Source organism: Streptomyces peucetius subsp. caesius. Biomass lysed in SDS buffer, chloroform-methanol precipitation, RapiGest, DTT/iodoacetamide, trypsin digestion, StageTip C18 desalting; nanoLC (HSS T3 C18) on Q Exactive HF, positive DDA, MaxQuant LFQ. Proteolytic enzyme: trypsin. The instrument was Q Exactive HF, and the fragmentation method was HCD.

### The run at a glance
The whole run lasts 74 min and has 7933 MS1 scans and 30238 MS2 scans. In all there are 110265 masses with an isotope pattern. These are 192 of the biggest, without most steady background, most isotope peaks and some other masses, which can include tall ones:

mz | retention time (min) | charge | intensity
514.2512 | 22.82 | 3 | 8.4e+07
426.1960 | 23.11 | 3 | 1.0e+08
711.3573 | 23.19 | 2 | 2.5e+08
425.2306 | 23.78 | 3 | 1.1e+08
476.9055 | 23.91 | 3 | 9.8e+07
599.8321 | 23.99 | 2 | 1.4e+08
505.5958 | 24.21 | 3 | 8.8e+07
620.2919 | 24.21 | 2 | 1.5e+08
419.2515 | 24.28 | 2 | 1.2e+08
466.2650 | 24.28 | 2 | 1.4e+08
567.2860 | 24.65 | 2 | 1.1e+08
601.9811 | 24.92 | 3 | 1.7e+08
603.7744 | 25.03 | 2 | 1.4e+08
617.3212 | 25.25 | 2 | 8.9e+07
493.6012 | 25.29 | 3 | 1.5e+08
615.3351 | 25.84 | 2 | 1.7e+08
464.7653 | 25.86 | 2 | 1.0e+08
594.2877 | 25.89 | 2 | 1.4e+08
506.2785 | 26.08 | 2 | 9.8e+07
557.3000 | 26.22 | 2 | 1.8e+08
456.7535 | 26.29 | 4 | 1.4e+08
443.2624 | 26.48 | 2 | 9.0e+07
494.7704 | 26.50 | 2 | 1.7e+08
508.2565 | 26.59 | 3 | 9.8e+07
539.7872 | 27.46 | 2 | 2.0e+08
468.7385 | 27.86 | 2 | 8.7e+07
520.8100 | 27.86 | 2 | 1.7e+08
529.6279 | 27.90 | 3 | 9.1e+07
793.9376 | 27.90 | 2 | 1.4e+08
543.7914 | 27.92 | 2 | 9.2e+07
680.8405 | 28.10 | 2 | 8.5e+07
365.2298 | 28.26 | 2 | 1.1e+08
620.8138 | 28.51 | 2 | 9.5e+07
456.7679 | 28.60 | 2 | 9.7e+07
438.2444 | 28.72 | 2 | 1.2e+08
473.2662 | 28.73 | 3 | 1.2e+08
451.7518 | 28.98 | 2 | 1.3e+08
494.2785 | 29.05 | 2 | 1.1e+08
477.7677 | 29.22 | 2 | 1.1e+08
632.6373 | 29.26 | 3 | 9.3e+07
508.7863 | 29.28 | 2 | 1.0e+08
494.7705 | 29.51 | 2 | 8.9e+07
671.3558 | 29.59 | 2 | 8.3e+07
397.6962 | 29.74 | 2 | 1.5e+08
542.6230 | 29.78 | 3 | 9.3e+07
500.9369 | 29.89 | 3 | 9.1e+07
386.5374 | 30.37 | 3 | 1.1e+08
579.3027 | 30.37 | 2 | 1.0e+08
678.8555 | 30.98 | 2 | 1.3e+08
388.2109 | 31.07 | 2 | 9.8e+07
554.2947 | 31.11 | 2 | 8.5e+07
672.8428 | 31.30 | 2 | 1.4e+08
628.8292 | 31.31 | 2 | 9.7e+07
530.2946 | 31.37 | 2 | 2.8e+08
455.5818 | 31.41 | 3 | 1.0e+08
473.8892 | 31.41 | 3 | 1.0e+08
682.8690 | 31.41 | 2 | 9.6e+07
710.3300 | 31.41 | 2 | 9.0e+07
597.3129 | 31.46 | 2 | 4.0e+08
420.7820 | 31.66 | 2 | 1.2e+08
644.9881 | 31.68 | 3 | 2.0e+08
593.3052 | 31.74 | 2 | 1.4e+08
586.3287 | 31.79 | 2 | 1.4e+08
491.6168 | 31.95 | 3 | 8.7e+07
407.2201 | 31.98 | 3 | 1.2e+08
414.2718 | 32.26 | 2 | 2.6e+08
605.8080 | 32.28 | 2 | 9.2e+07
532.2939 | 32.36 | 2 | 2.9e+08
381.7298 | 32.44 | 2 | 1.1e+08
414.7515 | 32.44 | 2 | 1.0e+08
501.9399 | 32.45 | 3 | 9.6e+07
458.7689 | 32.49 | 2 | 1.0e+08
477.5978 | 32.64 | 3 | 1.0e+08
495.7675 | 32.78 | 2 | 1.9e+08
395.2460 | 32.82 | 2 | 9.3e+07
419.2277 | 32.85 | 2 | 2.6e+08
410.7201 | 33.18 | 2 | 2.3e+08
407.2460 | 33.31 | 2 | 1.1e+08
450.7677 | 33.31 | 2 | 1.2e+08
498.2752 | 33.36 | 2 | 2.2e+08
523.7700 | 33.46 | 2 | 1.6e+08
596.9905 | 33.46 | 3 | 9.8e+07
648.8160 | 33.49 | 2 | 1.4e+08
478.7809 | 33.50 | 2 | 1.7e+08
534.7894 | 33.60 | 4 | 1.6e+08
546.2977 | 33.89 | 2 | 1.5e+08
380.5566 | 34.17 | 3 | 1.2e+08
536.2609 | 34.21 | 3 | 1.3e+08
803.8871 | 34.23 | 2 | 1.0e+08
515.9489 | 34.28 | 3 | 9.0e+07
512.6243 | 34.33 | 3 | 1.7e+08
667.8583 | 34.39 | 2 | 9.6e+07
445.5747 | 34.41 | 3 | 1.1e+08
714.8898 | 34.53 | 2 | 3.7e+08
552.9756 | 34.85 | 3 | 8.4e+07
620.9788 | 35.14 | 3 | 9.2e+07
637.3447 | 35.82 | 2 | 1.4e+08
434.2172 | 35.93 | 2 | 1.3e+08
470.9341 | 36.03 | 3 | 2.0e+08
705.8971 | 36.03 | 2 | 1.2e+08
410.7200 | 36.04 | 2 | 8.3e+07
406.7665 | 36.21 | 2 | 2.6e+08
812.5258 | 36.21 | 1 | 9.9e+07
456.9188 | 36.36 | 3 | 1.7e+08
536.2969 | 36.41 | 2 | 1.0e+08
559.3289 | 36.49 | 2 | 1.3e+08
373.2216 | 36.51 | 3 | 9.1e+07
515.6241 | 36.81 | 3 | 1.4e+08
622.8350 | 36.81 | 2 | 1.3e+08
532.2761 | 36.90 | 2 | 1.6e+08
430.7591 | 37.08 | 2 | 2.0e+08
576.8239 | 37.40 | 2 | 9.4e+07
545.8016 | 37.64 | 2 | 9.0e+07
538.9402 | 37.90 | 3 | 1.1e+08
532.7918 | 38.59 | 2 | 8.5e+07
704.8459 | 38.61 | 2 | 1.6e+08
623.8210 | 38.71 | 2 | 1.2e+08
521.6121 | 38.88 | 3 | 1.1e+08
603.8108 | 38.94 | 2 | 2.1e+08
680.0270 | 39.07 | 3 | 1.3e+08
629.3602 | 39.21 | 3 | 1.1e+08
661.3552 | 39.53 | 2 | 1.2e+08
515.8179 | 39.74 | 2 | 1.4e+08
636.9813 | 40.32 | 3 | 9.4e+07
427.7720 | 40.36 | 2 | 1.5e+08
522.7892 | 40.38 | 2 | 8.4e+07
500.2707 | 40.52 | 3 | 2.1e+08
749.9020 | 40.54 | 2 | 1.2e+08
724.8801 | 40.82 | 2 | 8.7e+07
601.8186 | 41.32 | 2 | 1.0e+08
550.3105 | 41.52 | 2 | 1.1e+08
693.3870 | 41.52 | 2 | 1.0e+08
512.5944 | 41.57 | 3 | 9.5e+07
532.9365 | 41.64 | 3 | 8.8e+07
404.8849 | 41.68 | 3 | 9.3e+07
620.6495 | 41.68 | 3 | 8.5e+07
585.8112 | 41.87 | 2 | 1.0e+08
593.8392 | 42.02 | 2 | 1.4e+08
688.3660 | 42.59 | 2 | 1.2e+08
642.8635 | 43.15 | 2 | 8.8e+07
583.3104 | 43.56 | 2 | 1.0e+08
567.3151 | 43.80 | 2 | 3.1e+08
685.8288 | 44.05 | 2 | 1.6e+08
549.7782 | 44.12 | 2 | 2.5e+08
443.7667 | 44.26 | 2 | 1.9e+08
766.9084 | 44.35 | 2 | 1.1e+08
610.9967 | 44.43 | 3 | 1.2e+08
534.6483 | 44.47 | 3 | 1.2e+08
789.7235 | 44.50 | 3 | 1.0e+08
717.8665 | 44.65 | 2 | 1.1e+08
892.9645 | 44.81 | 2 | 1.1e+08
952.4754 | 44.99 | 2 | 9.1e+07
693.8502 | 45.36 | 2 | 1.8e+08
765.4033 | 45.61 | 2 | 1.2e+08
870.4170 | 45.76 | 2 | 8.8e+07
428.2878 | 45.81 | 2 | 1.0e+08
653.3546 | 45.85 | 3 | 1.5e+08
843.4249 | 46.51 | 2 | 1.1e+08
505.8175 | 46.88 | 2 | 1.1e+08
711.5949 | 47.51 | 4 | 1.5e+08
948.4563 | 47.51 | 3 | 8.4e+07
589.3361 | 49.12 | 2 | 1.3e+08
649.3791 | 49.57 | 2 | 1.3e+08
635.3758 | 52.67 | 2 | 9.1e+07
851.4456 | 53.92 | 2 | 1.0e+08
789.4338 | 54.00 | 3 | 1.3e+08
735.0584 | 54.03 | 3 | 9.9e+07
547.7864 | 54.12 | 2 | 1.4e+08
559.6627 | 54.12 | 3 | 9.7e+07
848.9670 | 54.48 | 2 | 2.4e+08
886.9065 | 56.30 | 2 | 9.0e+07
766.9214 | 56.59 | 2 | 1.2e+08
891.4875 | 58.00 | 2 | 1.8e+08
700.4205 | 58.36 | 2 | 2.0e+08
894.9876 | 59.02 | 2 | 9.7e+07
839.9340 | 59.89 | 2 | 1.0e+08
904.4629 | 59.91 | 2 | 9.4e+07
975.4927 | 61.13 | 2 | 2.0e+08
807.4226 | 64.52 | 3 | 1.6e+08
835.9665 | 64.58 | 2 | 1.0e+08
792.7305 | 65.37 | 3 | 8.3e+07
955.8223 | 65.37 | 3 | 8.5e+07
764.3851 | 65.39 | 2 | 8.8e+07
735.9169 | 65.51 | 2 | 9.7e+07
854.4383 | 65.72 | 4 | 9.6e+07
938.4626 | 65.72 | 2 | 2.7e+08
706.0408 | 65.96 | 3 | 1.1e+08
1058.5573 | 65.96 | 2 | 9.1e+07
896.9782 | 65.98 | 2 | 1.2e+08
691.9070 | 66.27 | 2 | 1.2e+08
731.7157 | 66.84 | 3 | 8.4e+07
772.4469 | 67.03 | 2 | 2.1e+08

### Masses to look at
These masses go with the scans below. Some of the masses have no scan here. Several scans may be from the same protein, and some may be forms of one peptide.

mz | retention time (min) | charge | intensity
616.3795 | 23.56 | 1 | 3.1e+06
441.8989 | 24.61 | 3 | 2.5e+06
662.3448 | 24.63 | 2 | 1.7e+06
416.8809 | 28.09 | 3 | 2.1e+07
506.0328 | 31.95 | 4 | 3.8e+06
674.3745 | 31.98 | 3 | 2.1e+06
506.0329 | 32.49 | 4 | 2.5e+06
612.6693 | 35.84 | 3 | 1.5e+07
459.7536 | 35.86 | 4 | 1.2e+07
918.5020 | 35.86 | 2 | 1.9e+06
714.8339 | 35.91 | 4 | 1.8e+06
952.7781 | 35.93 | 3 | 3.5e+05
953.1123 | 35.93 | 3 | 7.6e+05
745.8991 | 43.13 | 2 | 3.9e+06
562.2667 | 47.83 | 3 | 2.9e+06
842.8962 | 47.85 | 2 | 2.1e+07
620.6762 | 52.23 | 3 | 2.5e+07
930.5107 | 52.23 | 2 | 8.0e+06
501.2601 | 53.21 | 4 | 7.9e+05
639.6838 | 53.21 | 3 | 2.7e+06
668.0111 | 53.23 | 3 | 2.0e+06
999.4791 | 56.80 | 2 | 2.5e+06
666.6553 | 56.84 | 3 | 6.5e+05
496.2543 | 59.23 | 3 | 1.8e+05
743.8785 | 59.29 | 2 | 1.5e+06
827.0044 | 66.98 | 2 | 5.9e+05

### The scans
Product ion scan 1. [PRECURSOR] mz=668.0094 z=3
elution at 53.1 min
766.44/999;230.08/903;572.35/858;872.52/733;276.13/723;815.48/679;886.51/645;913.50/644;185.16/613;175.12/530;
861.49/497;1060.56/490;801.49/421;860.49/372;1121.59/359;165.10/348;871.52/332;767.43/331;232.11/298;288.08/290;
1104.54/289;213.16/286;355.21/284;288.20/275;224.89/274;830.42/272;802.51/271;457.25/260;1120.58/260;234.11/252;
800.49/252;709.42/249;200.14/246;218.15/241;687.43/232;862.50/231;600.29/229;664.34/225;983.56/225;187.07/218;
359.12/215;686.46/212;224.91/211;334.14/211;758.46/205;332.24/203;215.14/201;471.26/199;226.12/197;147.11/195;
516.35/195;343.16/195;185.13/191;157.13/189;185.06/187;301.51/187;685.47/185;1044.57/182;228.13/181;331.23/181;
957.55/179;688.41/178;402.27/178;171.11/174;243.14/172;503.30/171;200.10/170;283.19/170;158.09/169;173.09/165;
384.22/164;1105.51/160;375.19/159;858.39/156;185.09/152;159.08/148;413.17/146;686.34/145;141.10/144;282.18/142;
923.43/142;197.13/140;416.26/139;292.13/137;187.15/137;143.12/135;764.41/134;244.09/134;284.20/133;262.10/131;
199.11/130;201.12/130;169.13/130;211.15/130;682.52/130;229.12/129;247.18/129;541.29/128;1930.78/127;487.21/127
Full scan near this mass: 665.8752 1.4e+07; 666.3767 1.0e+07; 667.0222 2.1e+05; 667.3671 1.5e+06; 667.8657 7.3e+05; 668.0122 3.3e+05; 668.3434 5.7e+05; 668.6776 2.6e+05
Fragment annotation: y1 +R 175.12, y2 +I 288.20, y5 +GLN 572.35, y6 +H 709.42, y6^2 355.21, y7 +G 766.44, y8 +F 913.50, y8^2 457.25, y9 +F 1060.56, y15^2 830.42, b2 +DN 230.08, b3 +L 343.16, b4 +K 471.26, y1-17 158.09, int(GDA) 244.09, int(DGD) 288.08, int(DGDA) 359.12
Rank 1: DNLKDGDALFFGHGLNIR
Assignment confidence: 0.99
Protein: Ketol-acid reductoisomerase (NADP(+)) (ilvC, A0ABY6IF96)

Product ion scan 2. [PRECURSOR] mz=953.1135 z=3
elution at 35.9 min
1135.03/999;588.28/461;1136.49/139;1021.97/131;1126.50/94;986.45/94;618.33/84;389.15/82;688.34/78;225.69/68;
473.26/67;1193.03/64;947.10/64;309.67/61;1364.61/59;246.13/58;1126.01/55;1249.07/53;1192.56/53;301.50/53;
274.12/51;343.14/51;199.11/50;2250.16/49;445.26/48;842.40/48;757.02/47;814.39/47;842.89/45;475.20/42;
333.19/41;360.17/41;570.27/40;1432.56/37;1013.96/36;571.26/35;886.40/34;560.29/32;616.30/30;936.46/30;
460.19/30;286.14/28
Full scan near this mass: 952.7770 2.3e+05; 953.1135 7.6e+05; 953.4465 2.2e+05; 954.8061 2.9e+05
Fragment annotation: y3 +TGR 333.19, y5 +RE 618.33, y5^2 309.67, y10^2 616.30, y14^2 842.40, y18^2 986.45, y19^2 +A 1021.97, y21^2 +PE 1135.03, y22^2 +N[+0.9840] 1192.56, y23^2 +L 1249.07, y24^3 +C[+57.0215] 886.40, y25^2 +A 1364.61, b3 +KAC[+57.0215] 360.17, b4 +L 473.26, b5 +N[+0.9840] 588.28, b7 +PE 814.39, b19^2 1013.96, y21-18^2 1126.01, y21-17^2 1126.50, b3-17 343.14, b5-18 570.27, b5-17 571.26, a4 445.26, a5 560.29, precursor-17^3 947.10, int(C[+57.0215]L-28) 246.13, int(C[+57.0215]L) 274.12, int(C[+57.0215]LN[+0.9840]) 389.15
Rank 1: KAC[+57.0215]LN[+0.9840]PEAGGSSPHFASWQPDRETGR with an M+1 precursor
Assignment confidence: 0.90

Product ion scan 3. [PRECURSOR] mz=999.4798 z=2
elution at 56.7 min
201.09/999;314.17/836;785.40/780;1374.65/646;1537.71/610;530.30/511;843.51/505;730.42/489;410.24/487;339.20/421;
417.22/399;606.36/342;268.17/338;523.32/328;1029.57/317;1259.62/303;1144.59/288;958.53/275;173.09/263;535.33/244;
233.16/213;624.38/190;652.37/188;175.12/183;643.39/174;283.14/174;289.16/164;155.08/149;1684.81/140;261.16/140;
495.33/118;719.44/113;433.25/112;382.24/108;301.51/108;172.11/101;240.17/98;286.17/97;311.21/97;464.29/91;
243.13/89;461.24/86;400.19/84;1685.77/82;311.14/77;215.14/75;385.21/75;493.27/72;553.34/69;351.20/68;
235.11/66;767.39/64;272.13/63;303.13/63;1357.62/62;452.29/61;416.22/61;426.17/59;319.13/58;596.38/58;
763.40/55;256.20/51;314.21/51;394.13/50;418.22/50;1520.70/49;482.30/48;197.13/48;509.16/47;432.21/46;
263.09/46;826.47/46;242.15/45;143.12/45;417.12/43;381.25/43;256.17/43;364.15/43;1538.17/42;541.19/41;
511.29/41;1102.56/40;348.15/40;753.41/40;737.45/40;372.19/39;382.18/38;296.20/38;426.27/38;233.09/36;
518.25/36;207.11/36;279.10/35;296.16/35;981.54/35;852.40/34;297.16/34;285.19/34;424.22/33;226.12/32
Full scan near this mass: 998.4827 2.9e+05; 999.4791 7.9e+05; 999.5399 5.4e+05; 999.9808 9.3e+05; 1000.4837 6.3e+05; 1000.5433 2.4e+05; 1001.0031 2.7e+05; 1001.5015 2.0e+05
Fragment annotation: y1 +R 175.12, y2 +N 289.16, y3 +Q 417.22, y4 +I 530.30, y5 +I 643.39, y6 +S 730.42, y7 +L 843.51, y8 +D 958.53, y9 +A 1029.57, y10 +D 1144.59, y11 +D 1259.62, y12 +D 1374.65, y13 +Y 1537.71, b2 +AE 201.09, b3 +L 314.17, b4 +F 461.24, y2-17 272.13, y3-17 400.19, y12-17 1357.62, y13-17 1520.70, b3-18 296.16, a2 173.09, a3 286.17, int(EL-28) 215.14, int(LF-28) 233.16, int(IQ) 242.15, int(EL) 243.13, int(LF) 261.16, int(YD) 279.10, int(FY-28) 283.14, int(FY) 311.14, int(YDD) 394.13, int(DDDA) 417.12, int(LFY) 424.22, int(FYD) 426.17, int(YDDD) 509.16, int(FYDD) 541.19
Rank 1: AELFYDDDADLSIIQNR
Assignment confidence: 0.99
Protein: Ketol-acid reductoisomerase (NADP(+)) (ilvC, A0ABY6IF96)

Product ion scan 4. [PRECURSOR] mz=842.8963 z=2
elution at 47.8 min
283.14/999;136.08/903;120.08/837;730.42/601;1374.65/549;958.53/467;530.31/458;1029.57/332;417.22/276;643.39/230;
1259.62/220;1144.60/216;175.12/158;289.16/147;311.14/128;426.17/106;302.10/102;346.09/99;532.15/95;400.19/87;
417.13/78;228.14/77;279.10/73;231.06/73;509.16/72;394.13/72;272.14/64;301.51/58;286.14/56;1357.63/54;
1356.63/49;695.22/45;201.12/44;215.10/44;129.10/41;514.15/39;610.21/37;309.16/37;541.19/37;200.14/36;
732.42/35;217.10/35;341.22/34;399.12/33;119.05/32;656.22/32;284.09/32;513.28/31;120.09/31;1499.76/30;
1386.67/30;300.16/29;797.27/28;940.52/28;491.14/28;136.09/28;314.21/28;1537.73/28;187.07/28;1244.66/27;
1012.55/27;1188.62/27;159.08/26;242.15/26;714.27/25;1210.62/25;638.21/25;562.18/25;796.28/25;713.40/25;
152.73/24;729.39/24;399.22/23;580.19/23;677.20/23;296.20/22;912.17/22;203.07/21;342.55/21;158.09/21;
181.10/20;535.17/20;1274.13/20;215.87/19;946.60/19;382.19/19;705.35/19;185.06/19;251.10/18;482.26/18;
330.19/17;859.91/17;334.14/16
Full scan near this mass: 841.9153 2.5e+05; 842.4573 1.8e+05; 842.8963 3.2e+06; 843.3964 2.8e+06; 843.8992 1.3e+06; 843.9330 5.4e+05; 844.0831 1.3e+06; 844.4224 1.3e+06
Against scan 3, the neutral mass is about 313.17 Da lighter. Recurring here: scan 3's y4, y5, y6, y8, y9, y10, y11 and y12.
Fragment annotation: y1 +R 175.12, y2 +N 289.16, y3 +Q 417.22, y4 +I 530.31, y5 +I 643.39, y6 +S 730.42, y8 +DL 958.53, y9 +A 1029.57, y10 +D 1144.60, y11 +D 1259.62, y12 +D 1374.65, b2 +FY 311.14, b3 +D 426.17, b4 +D 541.19, b5 +D 656.22, y1-17 158.09, y2-17 272.14, y3-17 400.19, y4-17 513.28, y6-17 713.40, y8-18 940.52, y12-18 1356.63, y12-17 1357.63, b5-18 638.21, a2 283.14, int(DA-28) 159.08, int(DA) 187.07, int(LS) 201.12, int(DD-28) 203.07, int(DD) 231.06, int(IQ) 242.15, int(YD-28) 251.10, int(YD) 279.10, int(LSI-18) 296.20, int(ADL) 300.16, int(DDA) 302.10, int(LSI) 314.21, int(DDD) 346.09, int(DDDA) 417.13, int(YDDD) 509.16, imm F 120.08, imm Y 136.08
Rank 1: FYDDDADLSIIQNR
Assignment confidence: 0.99
Protein: Ketol-acid reductoisomerase (NADP(+)) (ilvC, A0ABY6IF96)

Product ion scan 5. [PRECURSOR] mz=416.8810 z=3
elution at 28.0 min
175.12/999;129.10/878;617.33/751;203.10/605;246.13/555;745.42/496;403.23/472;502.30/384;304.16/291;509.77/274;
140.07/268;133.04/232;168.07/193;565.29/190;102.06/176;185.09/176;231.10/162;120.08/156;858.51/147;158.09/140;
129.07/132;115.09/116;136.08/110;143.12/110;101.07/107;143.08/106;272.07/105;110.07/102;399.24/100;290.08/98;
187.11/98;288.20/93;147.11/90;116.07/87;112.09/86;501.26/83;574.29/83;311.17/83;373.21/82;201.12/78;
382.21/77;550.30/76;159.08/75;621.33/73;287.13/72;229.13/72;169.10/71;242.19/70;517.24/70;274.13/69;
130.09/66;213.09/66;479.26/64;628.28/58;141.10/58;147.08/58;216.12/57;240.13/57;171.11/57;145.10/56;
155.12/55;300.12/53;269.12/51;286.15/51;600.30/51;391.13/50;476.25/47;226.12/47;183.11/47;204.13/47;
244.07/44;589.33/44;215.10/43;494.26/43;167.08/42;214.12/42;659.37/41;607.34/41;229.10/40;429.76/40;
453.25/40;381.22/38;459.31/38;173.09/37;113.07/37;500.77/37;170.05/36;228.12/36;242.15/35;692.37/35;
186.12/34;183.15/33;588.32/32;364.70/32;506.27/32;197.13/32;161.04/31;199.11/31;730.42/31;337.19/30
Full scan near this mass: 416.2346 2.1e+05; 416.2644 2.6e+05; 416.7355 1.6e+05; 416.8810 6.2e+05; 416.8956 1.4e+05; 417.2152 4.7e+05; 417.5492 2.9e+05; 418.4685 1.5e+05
Fragment annotation: y1 +R 175.12, y2 +E 304.16, y3 +V 403.23, y4 +V 502.30, y5 +D 617.33, y6 +K 745.42, y6^2 373.21, y7 +L 858.51, y7^2 429.76, y8^2 +C[+57.0215] 509.77, y9^2 +E 574.29, b2 +TE 231.10, b3 +C[+57.0215] 391.13, y1-17 158.09, y2-18 286.15, y2-17 287.13, y5-17 600.30, y6-17^2 364.70, y8-18^2 500.77, y8-17^2 501.26, y9-18^2 565.29, b2-18 213.09, a2 203.10, int(DV-28) 187.11, int(DV) 215.10, int(LK) 242.19, int(EC[+57.0215]-18) 272.07, int(EC[+57.0215]) 290.08, int(C[+57.0215]LKD) 517.24, imm E 102.06, imm R-17 112.09, imm C(cam) 133.04
Rank 1: TEC[+57.0215]LKDVVER
Assignment confidence: 0.99

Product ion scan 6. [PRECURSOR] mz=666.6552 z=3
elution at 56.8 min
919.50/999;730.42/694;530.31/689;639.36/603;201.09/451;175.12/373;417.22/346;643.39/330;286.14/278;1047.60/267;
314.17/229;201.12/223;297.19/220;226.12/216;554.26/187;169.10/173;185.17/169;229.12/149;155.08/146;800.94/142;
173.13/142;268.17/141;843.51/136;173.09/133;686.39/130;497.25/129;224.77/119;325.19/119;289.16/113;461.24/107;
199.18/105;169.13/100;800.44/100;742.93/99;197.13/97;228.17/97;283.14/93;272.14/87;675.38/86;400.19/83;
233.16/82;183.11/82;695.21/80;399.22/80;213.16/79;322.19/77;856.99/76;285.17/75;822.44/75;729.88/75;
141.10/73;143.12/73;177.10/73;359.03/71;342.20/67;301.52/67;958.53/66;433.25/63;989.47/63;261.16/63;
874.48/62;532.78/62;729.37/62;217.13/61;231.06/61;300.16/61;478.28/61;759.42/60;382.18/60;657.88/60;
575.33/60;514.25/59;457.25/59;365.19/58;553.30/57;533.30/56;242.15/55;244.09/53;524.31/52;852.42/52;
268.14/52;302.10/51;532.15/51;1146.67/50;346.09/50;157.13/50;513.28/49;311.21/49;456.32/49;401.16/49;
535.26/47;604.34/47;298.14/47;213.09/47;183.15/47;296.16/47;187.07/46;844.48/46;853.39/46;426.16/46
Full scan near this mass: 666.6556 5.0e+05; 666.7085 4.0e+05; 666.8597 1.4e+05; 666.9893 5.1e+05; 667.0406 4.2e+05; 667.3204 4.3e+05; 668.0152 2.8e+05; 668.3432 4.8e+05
The same neutral mass as scan 3, in a different charge state and at about the same time. The peaks in common include that scan's y1, y2, y3, y4, y5, y6, y7 and y8.
Fragment annotation: y1 +R 175.12, y2 +N 289.16, y3 +Q 417.22, y4 +I 530.31, y5 +I 643.39, y6 +S 730.42, y7 +L 843.51, y8 +D 958.53, b2 +AE 201.09, b3 +L 314.17, b4 +F 461.24, y2-17 272.14, y3-17 400.19, y4-17 513.28, b3-18 296.16, a2 173.09, a4 433.25, int(ADL) 300.16, int(DDA) 302.10, int(DDD) 346.09
Rank 1: AELFYDDDADLSIIQNR
Assignment confidence: 0.99
Protein: Ketol-acid reductoisomerase (NADP(+)) (ilvC, A0ABY6IF96)
Looks chimeric with: GDILDLGPAVKPFAATASVR (3+), giving b3 286.14, b4 399.22, b5 514.25, y5 533.30, y6 604.34, y7 675.38, y8 822.44, y9 919.50, y10 1047.60, y11 1146.67

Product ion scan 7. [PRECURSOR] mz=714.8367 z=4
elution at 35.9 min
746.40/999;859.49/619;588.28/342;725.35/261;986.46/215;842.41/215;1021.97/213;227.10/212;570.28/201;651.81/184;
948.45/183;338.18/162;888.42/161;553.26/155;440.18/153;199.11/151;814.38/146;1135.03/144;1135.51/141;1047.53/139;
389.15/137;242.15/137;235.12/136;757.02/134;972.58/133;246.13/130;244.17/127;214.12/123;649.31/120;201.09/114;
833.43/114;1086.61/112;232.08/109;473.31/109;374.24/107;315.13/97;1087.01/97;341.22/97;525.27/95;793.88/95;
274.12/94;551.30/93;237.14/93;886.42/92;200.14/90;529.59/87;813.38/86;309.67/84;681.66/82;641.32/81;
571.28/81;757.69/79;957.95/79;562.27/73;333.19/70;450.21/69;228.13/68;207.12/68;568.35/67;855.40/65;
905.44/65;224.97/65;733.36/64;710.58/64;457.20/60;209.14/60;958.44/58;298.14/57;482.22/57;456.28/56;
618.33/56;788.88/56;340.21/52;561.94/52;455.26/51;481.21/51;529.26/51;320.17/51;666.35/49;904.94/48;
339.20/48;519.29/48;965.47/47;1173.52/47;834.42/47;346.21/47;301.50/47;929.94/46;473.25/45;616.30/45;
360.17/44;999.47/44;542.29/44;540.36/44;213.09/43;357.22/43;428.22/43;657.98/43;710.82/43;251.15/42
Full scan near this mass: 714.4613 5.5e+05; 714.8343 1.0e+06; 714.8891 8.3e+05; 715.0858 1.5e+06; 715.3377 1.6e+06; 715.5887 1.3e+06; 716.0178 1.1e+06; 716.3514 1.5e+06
Fragment annotation: y3 +TGR 333.19, y5 +RE 618.33, y5^2 309.67, y6 +D 733.36, y10^2 616.30, y11^2 +A 651.81, y12^2 +F 725.35, y13^2 +H 793.88, y13^3 529.59, y14^2 +P 842.41, y14^3 561.94, y17^2 +GSS 957.95, y18^2 +G 986.46, y18^3 657.98, y19^2 +A 1021.97, y19^3 681.66, y21^2 +PE 1135.03, y21^3 757.02, b2 +KA 200.14, b3 +C[+57.0215] 360.17, b4 +L 473.25, b4^2 237.14, b5 +N[+0.9840] 588.28, b7 +PE 814.38, b10 +AGG 999.47, b12 +SS 1173.52, b16^2 813.38, precursor-17^4 710.58, int(PEA) 298.14, int(EAGG) 315.13, int(C[+57.0215]LN[+0.9840]) 389.15, y14^3 13C 562.27
Rank 1: KAC[+57.0215]LN[+0.9840]PEAGGSSPHFASWQPDRETGR
Assignment confidence: 0.98

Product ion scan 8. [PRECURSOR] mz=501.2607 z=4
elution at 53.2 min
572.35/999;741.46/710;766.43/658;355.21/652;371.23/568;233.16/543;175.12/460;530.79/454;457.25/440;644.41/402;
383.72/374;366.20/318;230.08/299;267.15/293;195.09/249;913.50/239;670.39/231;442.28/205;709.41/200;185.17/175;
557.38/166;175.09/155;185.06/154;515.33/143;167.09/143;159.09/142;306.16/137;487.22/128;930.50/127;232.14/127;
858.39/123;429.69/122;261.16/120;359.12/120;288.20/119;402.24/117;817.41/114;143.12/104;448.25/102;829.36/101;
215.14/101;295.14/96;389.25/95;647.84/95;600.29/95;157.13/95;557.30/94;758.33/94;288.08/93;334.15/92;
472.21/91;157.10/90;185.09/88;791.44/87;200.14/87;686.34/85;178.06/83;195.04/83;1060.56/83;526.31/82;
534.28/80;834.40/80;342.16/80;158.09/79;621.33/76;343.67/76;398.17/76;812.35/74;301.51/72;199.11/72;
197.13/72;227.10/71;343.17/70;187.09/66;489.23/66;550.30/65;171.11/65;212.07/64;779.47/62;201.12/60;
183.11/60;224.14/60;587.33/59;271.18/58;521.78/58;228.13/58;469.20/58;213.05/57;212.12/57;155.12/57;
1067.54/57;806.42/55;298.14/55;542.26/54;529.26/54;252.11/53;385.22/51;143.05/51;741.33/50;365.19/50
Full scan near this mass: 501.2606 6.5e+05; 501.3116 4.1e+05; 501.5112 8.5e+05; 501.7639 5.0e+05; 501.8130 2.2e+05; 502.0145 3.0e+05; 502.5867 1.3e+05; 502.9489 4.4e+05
The same neutral mass as scan 1, in a different charge state and at about the same time. The peaks in common include that scan's y2, y5, y6, y6^2, y7, y8, y8^2 and y9.
Fragment annotation: y1 +R 175.12, y2 +I 288.20, y3 +N 402.24, y4 +L 515.33, y5 +G 572.35, y6 +H 709.41, y6^2 355.21, y7 +G 766.43, y7^2 383.72, y8 +F 913.50, y8^2 457.25, y9 +F 1060.56, y9^2 530.79, y10^2 +L 587.33, b2 +DN 230.08, b3 +L 343.17, b7 758.33, b8 +A 829.36, y1-17 158.09, y2-17 271.18, y3-17 385.22, b2-18 212.07, b2-17 213.05, b8-17 812.35, int(GHG) 252.11, int(DGD) 288.08, int(FGH) 342.16, int(DGDA) 359.12, int(GHGL) 365.19, int(FFGH) 489.23
Rank 1: DNLKDGDALFFGHGLNIR
Assignment confidence: 0.99
Protein: Ketol-acid reductoisomerase (NADP(+)) (ilvC, A0ABY6IF96)

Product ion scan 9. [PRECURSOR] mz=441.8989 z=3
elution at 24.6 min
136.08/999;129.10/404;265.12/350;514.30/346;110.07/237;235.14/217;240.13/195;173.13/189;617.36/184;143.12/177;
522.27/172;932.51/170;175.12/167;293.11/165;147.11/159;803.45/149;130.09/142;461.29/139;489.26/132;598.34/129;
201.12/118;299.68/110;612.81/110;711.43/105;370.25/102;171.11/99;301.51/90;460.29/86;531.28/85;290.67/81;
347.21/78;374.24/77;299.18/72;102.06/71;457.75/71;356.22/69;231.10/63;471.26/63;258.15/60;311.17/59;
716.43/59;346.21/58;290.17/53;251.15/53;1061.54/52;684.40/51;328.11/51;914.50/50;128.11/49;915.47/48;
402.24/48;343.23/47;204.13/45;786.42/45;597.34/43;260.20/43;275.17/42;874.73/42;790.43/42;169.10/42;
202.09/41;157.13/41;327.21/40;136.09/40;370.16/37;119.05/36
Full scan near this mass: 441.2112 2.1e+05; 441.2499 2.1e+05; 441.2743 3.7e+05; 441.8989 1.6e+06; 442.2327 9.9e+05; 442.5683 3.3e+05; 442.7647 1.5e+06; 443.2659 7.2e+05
Fragment annotation: y1 +K 147.11, y2 +L 260.20, y3 +N 374.24, y4 +D 489.26, y5 +K 617.36, y6 +V 716.43, y7 +S 803.45, y7^2 402.24, y8 +E 932.51, y9 +E 1061.54, y9^2 531.28, y10^2 +Y 612.81, y1-18 129.10, y1-17 130.09, y4-18 471.26, y8-18 914.50, y8-17 915.47, y8-18^2 457.75, y9-18^2 522.27, a2 235.14, imm E 102.06, imm Y 136.08
Rank 1: VYEESVKDNLK
Assignment confidence: 0.99
Protein: Ketol-acid reductoisomerase (NADP(+)) (ilvC, A0ABY6IF96)

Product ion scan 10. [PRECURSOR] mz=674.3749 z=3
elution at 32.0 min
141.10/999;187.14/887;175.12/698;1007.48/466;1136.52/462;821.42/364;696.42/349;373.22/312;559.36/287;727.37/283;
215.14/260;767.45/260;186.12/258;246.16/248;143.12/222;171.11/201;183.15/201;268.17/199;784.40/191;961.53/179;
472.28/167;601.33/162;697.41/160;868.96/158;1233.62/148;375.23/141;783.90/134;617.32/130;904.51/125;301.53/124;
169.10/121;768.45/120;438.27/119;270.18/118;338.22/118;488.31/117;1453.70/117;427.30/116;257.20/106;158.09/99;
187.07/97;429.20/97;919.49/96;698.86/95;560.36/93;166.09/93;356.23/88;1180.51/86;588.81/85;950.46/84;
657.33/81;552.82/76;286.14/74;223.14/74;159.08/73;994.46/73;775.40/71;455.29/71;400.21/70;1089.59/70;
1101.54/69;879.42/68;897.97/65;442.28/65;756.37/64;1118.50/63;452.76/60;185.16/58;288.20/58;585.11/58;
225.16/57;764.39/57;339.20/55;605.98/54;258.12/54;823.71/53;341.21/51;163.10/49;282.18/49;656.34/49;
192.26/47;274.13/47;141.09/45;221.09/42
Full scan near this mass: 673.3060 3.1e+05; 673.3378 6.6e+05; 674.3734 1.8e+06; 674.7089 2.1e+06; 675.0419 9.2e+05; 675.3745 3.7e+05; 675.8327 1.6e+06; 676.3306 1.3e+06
Fragment annotation: y1 +R 175.12, y2 +L 288.20, y3 +S 375.23, y4 +L 488.31, y5 +A 559.36, y6 +H 696.42, y7 +A 767.45, y8 +H 904.51, y8^2 452.76, y9 +G 961.53, y10 +Q 1089.59, y11^2 +S 588.81, y12 +G 1233.62, y12^2 617.32, y13^2 +Y 698.86, y14^2 +G 727.37, y15^2 +I 783.90, y17^2 +AV 868.96, b1 +[+57.0215]-K 186.12, b3 +VA 356.23, b4 +V 455.29, y1-17 158.09, y15-17^2 775.40, b2-17 268.17, b3-18 338.22, b3-17 339.20, b4-17 438.27, a2 257.20, a4 427.30, int(VAV) 270.18, int(AVIG) 341.21, y15^2 13C 784.40
Rank 1: [+57.0215]-KVAVIGYGSQGHAHALSLR
Assignment confidence: 0.85
Protein: Ketol-acid reductoisomerase (NADP(+)) (ilvC, A0ABY6IF96)

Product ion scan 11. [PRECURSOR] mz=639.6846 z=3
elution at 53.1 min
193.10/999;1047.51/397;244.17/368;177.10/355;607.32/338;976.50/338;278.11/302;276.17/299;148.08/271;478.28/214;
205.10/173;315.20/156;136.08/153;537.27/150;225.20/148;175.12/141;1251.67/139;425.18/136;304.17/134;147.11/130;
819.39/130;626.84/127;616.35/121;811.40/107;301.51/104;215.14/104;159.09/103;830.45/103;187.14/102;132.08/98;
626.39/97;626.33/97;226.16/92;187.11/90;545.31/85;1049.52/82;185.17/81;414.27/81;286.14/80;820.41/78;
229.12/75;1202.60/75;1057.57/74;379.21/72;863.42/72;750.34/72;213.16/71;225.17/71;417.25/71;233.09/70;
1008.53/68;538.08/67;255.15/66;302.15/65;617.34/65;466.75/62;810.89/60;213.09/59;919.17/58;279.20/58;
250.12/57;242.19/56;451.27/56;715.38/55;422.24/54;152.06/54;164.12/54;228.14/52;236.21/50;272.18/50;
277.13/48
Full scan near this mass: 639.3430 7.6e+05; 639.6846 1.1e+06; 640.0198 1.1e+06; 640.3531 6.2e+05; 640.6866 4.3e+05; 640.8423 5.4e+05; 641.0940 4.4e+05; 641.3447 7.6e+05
Fragment annotation: y1 +K 147.11, y2 +P 244.17, y3 +A 315.20, y4 +V 414.27, y5 +M 545.31, y6 +A 616.35, y8 +DV 830.45, y11 +AGV 1057.57, y13 +PP 1251.67, b2 +[+57.0215]-YG 278.11, b3 +F 425.18, y2-18 226.16, y13-18^2 617.34, a1 193.10, a2 250.12, int(DVA) 286.14, int(VAM) 302.15, int(PPAGVD) 537.27, imm Y 136.08
Rank 1: [+57.0215]-YGFIKPPAGVDVAMVAPK
Assignment confidence: 0.75
Protein: Ketol-acid reductoisomerase (NADP(+)) (ilvC, A0ABY6IF96), if the peptide is right

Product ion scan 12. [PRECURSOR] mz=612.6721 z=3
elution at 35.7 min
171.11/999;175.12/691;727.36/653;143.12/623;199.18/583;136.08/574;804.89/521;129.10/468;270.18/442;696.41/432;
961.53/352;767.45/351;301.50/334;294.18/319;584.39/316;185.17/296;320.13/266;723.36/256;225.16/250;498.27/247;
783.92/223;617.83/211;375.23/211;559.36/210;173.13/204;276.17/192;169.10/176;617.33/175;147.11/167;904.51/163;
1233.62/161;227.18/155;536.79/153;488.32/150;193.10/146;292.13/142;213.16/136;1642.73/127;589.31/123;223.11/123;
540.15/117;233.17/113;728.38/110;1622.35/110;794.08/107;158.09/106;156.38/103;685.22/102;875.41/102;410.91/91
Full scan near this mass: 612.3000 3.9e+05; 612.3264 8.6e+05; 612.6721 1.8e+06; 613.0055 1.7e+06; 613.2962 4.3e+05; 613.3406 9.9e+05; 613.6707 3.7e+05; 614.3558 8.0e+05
Against scan 10, this peptide measures about 185.11 Da lighter. Recurring here: scan 10's y5, y6, y7, y8, y9, y12^2, y14^2 and y15^2. Moved by the same mass: scan 10's b4 to 270.18 (b3 here).
Fragment annotation: y1 +R 175.12, y3 +SL 375.23, y4 +L 488.32, y5 +A 559.36, y6 +H 696.41, y7 +A 767.45, y8 +H 904.51, y9 +G 961.53, y12^2 +GSQ 617.33, y14^2 +GY 727.36, y15^2 +I 783.92, b2 +VA 171.11, b3 +V 270.18, y1-17 158.09, y10-17^2 536.79, a2 143.12, int(VI-28) 185.17, int(VI) 213.16, imm Y 136.08, y12^2 13C 617.83
Rank 1: VAVIGYGSQGHAHALSLR
Assignment confidence: 0.90
Protein: Ketol-acid reductoisomerase (NADP(+)) (ilvC, A0ABY6IF96)

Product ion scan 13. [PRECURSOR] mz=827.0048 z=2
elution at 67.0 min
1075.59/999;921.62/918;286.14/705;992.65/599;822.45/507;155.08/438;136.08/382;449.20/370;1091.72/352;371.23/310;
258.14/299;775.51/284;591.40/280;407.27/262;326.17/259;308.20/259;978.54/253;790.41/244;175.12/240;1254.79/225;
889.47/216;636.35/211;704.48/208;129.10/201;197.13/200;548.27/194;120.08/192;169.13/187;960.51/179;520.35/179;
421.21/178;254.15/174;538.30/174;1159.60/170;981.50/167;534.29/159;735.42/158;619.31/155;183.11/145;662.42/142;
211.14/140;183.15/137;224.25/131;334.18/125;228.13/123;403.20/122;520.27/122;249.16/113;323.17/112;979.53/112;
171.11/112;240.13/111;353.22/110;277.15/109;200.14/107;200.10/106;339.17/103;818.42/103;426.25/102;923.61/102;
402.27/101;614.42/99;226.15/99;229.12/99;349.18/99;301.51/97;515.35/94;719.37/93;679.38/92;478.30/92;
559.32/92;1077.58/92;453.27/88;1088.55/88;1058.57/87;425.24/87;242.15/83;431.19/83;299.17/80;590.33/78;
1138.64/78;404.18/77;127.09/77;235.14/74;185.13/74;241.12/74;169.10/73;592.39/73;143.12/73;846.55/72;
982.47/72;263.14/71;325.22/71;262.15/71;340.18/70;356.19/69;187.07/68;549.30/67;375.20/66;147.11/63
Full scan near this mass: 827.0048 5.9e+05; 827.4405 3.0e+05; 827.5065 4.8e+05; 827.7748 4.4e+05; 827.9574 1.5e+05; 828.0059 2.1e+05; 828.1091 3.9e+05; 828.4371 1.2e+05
Fragment annotation: y1 +K 147.11, y4 +ALA 402.27, y5 +L 515.35, y6 +V 614.42, y9 +PPI 921.62, y10 +A 992.65, y11 +V 1091.72, y12 +Y 1254.79, b2 +IN[+0.9840] 229.12, b3 +G 286.14, b11 1138.64, y1-18 129.10, y2-18 200.14, a3 258.14, int(PPI) 308.20, int(GLY) 334.18, int(PPIV) 407.27, int(N[+0.9840]GLY) 449.20, int(PPIVL) 520.35, imm Y 136.08
Rank 1: IN[+0.9840]GLYVAPPIVLALAK
Assignment confidence: 0.95

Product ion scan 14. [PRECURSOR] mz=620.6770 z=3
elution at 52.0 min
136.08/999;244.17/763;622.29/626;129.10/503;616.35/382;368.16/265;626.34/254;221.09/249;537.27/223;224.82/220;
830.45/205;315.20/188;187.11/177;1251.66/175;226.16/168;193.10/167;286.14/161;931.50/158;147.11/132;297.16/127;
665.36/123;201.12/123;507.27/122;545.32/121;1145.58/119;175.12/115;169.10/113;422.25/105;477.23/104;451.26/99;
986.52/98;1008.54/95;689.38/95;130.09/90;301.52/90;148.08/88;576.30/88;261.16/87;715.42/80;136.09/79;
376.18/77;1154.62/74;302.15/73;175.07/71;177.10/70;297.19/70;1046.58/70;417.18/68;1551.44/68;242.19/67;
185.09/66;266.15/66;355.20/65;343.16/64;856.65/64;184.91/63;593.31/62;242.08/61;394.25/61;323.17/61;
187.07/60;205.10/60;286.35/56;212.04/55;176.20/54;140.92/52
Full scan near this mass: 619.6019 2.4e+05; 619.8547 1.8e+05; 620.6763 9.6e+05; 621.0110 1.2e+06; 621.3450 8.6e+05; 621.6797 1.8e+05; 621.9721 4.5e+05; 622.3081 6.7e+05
Fragment annotation: y1 +K 147.11, y2 +P 244.17, y3 +A 315.20, y5 +MV 545.32, y6 +A 616.35, y7 +V 715.42, y8 +D 830.45, y10 +GV 986.52, y12 +PA 1154.62, y13 +P 1251.66, y13^2 626.34, b2 +YG 221.09, b3 +F 368.16, b9 931.50, b11 +VD 1145.58, y1-18 129.10, y1-17 130.09, y2-18 226.16, y3-18 297.19, b6-17 689.38, b10-17^2 507.27, a2 193.10, int(PA) 169.10, int(GF-28) 177.10, int(GF) 205.10, int(IK) 242.19, int(FI) 261.16, int(PPA) 266.15, int(DVA) 286.14, int(VAM) 302.15, int(PPAG) 323.17, int(AGVD) 343.16, int(KPPA) 394.25, int(DVAM) 417.18, int(PPAGVD) 537.27, imm Y 136.08
Rank 1: YGFIKPPAGVDVAMVAPK
Assignment confidence: 0.99
Protein: Ketol-acid reductoisomerase (NADP(+)) (ilvC, A0ABY6IF96)

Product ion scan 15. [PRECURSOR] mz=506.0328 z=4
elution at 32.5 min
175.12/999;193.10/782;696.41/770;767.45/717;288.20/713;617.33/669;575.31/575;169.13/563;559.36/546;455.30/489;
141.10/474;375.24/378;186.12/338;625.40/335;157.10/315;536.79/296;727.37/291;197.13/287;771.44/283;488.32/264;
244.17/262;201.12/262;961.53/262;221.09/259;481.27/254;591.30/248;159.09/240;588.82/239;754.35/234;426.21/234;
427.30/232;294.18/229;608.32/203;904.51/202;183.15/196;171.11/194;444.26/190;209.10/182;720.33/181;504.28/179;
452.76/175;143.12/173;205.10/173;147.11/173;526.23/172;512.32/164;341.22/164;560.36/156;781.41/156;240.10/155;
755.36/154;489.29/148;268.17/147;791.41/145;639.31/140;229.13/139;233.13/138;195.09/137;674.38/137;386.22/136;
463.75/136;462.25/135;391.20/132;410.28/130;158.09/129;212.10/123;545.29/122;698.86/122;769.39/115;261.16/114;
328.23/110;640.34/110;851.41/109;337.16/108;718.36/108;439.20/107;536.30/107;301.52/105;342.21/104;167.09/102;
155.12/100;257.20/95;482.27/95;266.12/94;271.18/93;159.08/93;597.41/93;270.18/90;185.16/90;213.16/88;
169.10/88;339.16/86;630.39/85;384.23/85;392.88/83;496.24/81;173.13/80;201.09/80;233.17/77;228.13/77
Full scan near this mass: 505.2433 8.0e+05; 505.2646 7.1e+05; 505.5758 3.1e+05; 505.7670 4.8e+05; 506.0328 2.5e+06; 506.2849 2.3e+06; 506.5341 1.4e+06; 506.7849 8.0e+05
The same neutral mass as scan 10, at another charge and at about the same time. Recurring here: that scan's y7, y8, y8^2, y9, y11^2, y12^2, y13^2 and y14^2.
Fragment annotation: y1 +R 175.12, y2 +L 288.20, y3 +S 375.24, y4 +L 488.32, y5 +A 559.36, y6 +H 696.41, y7 +A 767.45, y7^2 384.23, y8 +H 904.51, y8^2 452.76, y9 +G 961.53, y9^2 481.27, y10^2 +Q 545.29, y11^2 +S 588.82, y11^3 392.88, y12^2 +G 617.33, y13^2 +Y 698.86, y14^2 +G 727.37, b1 +[+57.0215]-K 186.12, b4 +VAV 455.30, b6 +IG 625.40, y1-17 158.09, y2-17 271.18, y10-18^2 536.30, y10-17^2 536.79, y12-18^2 608.32, y14-18^2 718.36, b2-17 268.17, b7-17 771.44, b7-17^2 386.22, a2 257.20, a3 328.23, a4 427.30, int(VA-28) 143.12, int(GH-28) 167.09, int(VA) 171.11, int(LS-28) 173.13, int(VI-28) 185.16, int(GY-28) 193.10, int(GH) 195.09, int(LS) 201.12, int(HA) 209.10, int(VI) 213.16, int(GY) 221.09, int(GHA) 266.12, int(VAV) 270.18, int(AVIG) 341.22
Rank 1: [+57.0215]-KVAVIGYGSQGHAHALSLR
Assignment confidence: 0.80
Alternative assignments: K[+57.0215]VAVIGYGSQGHAHALSLR (0.10)
Same sequence; the site is what is uncertain.
Protein: Ketol-acid reductoisomerase (NADP(+)) (ilvC, A0ABY6IF96)

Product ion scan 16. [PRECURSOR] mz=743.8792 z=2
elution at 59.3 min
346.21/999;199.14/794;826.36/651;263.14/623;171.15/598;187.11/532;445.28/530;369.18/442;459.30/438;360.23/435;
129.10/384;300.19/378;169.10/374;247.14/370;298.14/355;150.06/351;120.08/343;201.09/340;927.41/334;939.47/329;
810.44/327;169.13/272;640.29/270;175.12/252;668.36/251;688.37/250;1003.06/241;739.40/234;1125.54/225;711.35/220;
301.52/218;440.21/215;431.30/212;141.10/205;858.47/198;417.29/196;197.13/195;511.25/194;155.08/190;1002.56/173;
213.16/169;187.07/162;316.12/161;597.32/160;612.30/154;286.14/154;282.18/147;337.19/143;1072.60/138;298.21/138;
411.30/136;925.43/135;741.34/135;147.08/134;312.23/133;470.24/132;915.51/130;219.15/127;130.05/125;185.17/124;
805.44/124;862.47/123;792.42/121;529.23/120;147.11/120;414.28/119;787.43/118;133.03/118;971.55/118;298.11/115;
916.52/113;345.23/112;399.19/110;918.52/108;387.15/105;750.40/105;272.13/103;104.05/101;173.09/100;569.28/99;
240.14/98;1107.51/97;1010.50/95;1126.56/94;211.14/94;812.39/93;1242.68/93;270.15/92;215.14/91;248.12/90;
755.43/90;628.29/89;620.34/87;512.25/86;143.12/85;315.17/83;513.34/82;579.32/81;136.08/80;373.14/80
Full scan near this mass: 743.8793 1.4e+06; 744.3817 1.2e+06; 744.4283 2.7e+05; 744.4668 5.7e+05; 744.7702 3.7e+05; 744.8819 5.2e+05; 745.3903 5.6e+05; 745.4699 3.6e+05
Fragment annotation: y1 +M 150.06, y2 +I 263.14, b2 +VV 199.14, b3 +T 300.19, b6 +PAE 597.32, b7 +A 668.36, b8 +A 739.40, b9 +A 810.44, b10 +E 939.47, b11 +A 1010.50, b12 +D 1125.54, b3-18 282.18, b6-18 579.32, b9-18 792.42, b12-18 1107.51, a2 171.15, int(TPA) 270.15, int(AEA) 272.13, int(ADV) 286.14, int(EAD-18) 298.11, int(PAE) 298.14, int(EAD) 316.12, int(PAEA) 369.18, int(AEAD) 387.15, int(TPAE) 399.19, int(PAEAA) 440.21, imm M 104.05
Rank 1: VVTPAEAAAEADVIM
Assignment confidence: 0.99
Protein: Ketol-acid reductoisomerase (NADP(+)) (ilvC, A0ABY6IF96)

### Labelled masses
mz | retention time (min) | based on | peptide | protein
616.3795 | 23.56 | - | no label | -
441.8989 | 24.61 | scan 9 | VYEESVKDNLK | ilvC
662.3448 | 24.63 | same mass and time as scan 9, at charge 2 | VYEESVKDNLK | ilvC
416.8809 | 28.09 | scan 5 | TEC[+57.0215]LKDVVER | -
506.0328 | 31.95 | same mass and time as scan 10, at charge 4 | [+57.0215]-KVAVIGYGSQGHAHALSLR | ilvC
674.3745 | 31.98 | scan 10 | [+57.0215]-KVAVIGYGSQGHAHALSLR | ilvC
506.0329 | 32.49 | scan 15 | [+57.0215]-KVAVIGYGSQGHAHALSLR (site uncertain) | ilvC
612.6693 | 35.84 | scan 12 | VAVIGYGSQGHAHALSLR | ilvC
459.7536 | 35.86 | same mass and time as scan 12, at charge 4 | VAVIGYGSQGHAHALSLR | ilvC
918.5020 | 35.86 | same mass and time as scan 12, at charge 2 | VAVIGYGSQGHAHALSLR | ilvC
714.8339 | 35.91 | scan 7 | KAC[+57.0215]LN[+0.9840]PEAGGSSPHFASWQPDRETGR | -
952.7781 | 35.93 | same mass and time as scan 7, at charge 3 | KAC[+57.0215]LN[+0.9840]PEAGGSSPHFASWQPDRETGR | -
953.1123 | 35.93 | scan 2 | KAC[+57.0215]LN[+0.9840]PEAGGSSPHFASWQPDRETGR with an M+1 precursor | -
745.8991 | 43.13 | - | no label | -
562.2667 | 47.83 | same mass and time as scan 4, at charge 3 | FYDDDADLSIIQNR | ilvC
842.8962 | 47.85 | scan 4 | FYDDDADLSIIQNR | ilvC
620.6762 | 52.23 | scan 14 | YGFIKPPAGVDVAMVAPK | ilvC
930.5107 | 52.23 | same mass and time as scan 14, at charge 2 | YGFIKPPAGVDVAMVAPK | ilvC
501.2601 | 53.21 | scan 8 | DNLKDGDALFFGHGLNIR | ilvC
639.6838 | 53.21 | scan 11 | [+57.0215]-YGFIKPPAGVDVAMVAPK (uncertain) | ilvC, if the peptide is right
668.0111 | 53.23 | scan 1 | DNLKDGDALFFGHGLNIR | ilvC
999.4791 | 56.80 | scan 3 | AELFYDDDADLSIIQNR | ilvC
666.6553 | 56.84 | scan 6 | AELFYDDDADLSIIQNR | ilvC
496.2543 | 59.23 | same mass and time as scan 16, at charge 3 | VVTPAEAAAEADVIM | ilvC
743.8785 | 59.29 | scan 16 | VVTPAEAAAEADVIM | ilvC
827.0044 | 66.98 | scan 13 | IN[+0.9840]GLYVAPPIVLALAK | -

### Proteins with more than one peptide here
- Scans 1, 3, 4, 6, 8, 9, 10, 12, 14, 15 and 16: 8 peptides of Ketol-acid reductoisomerase (NADP(+)) (ilvC, A0ABY6IF96). These scans cover residues 19-54, 81-95 and 106-148 of its 350 residues. Scan 11 may belong here too.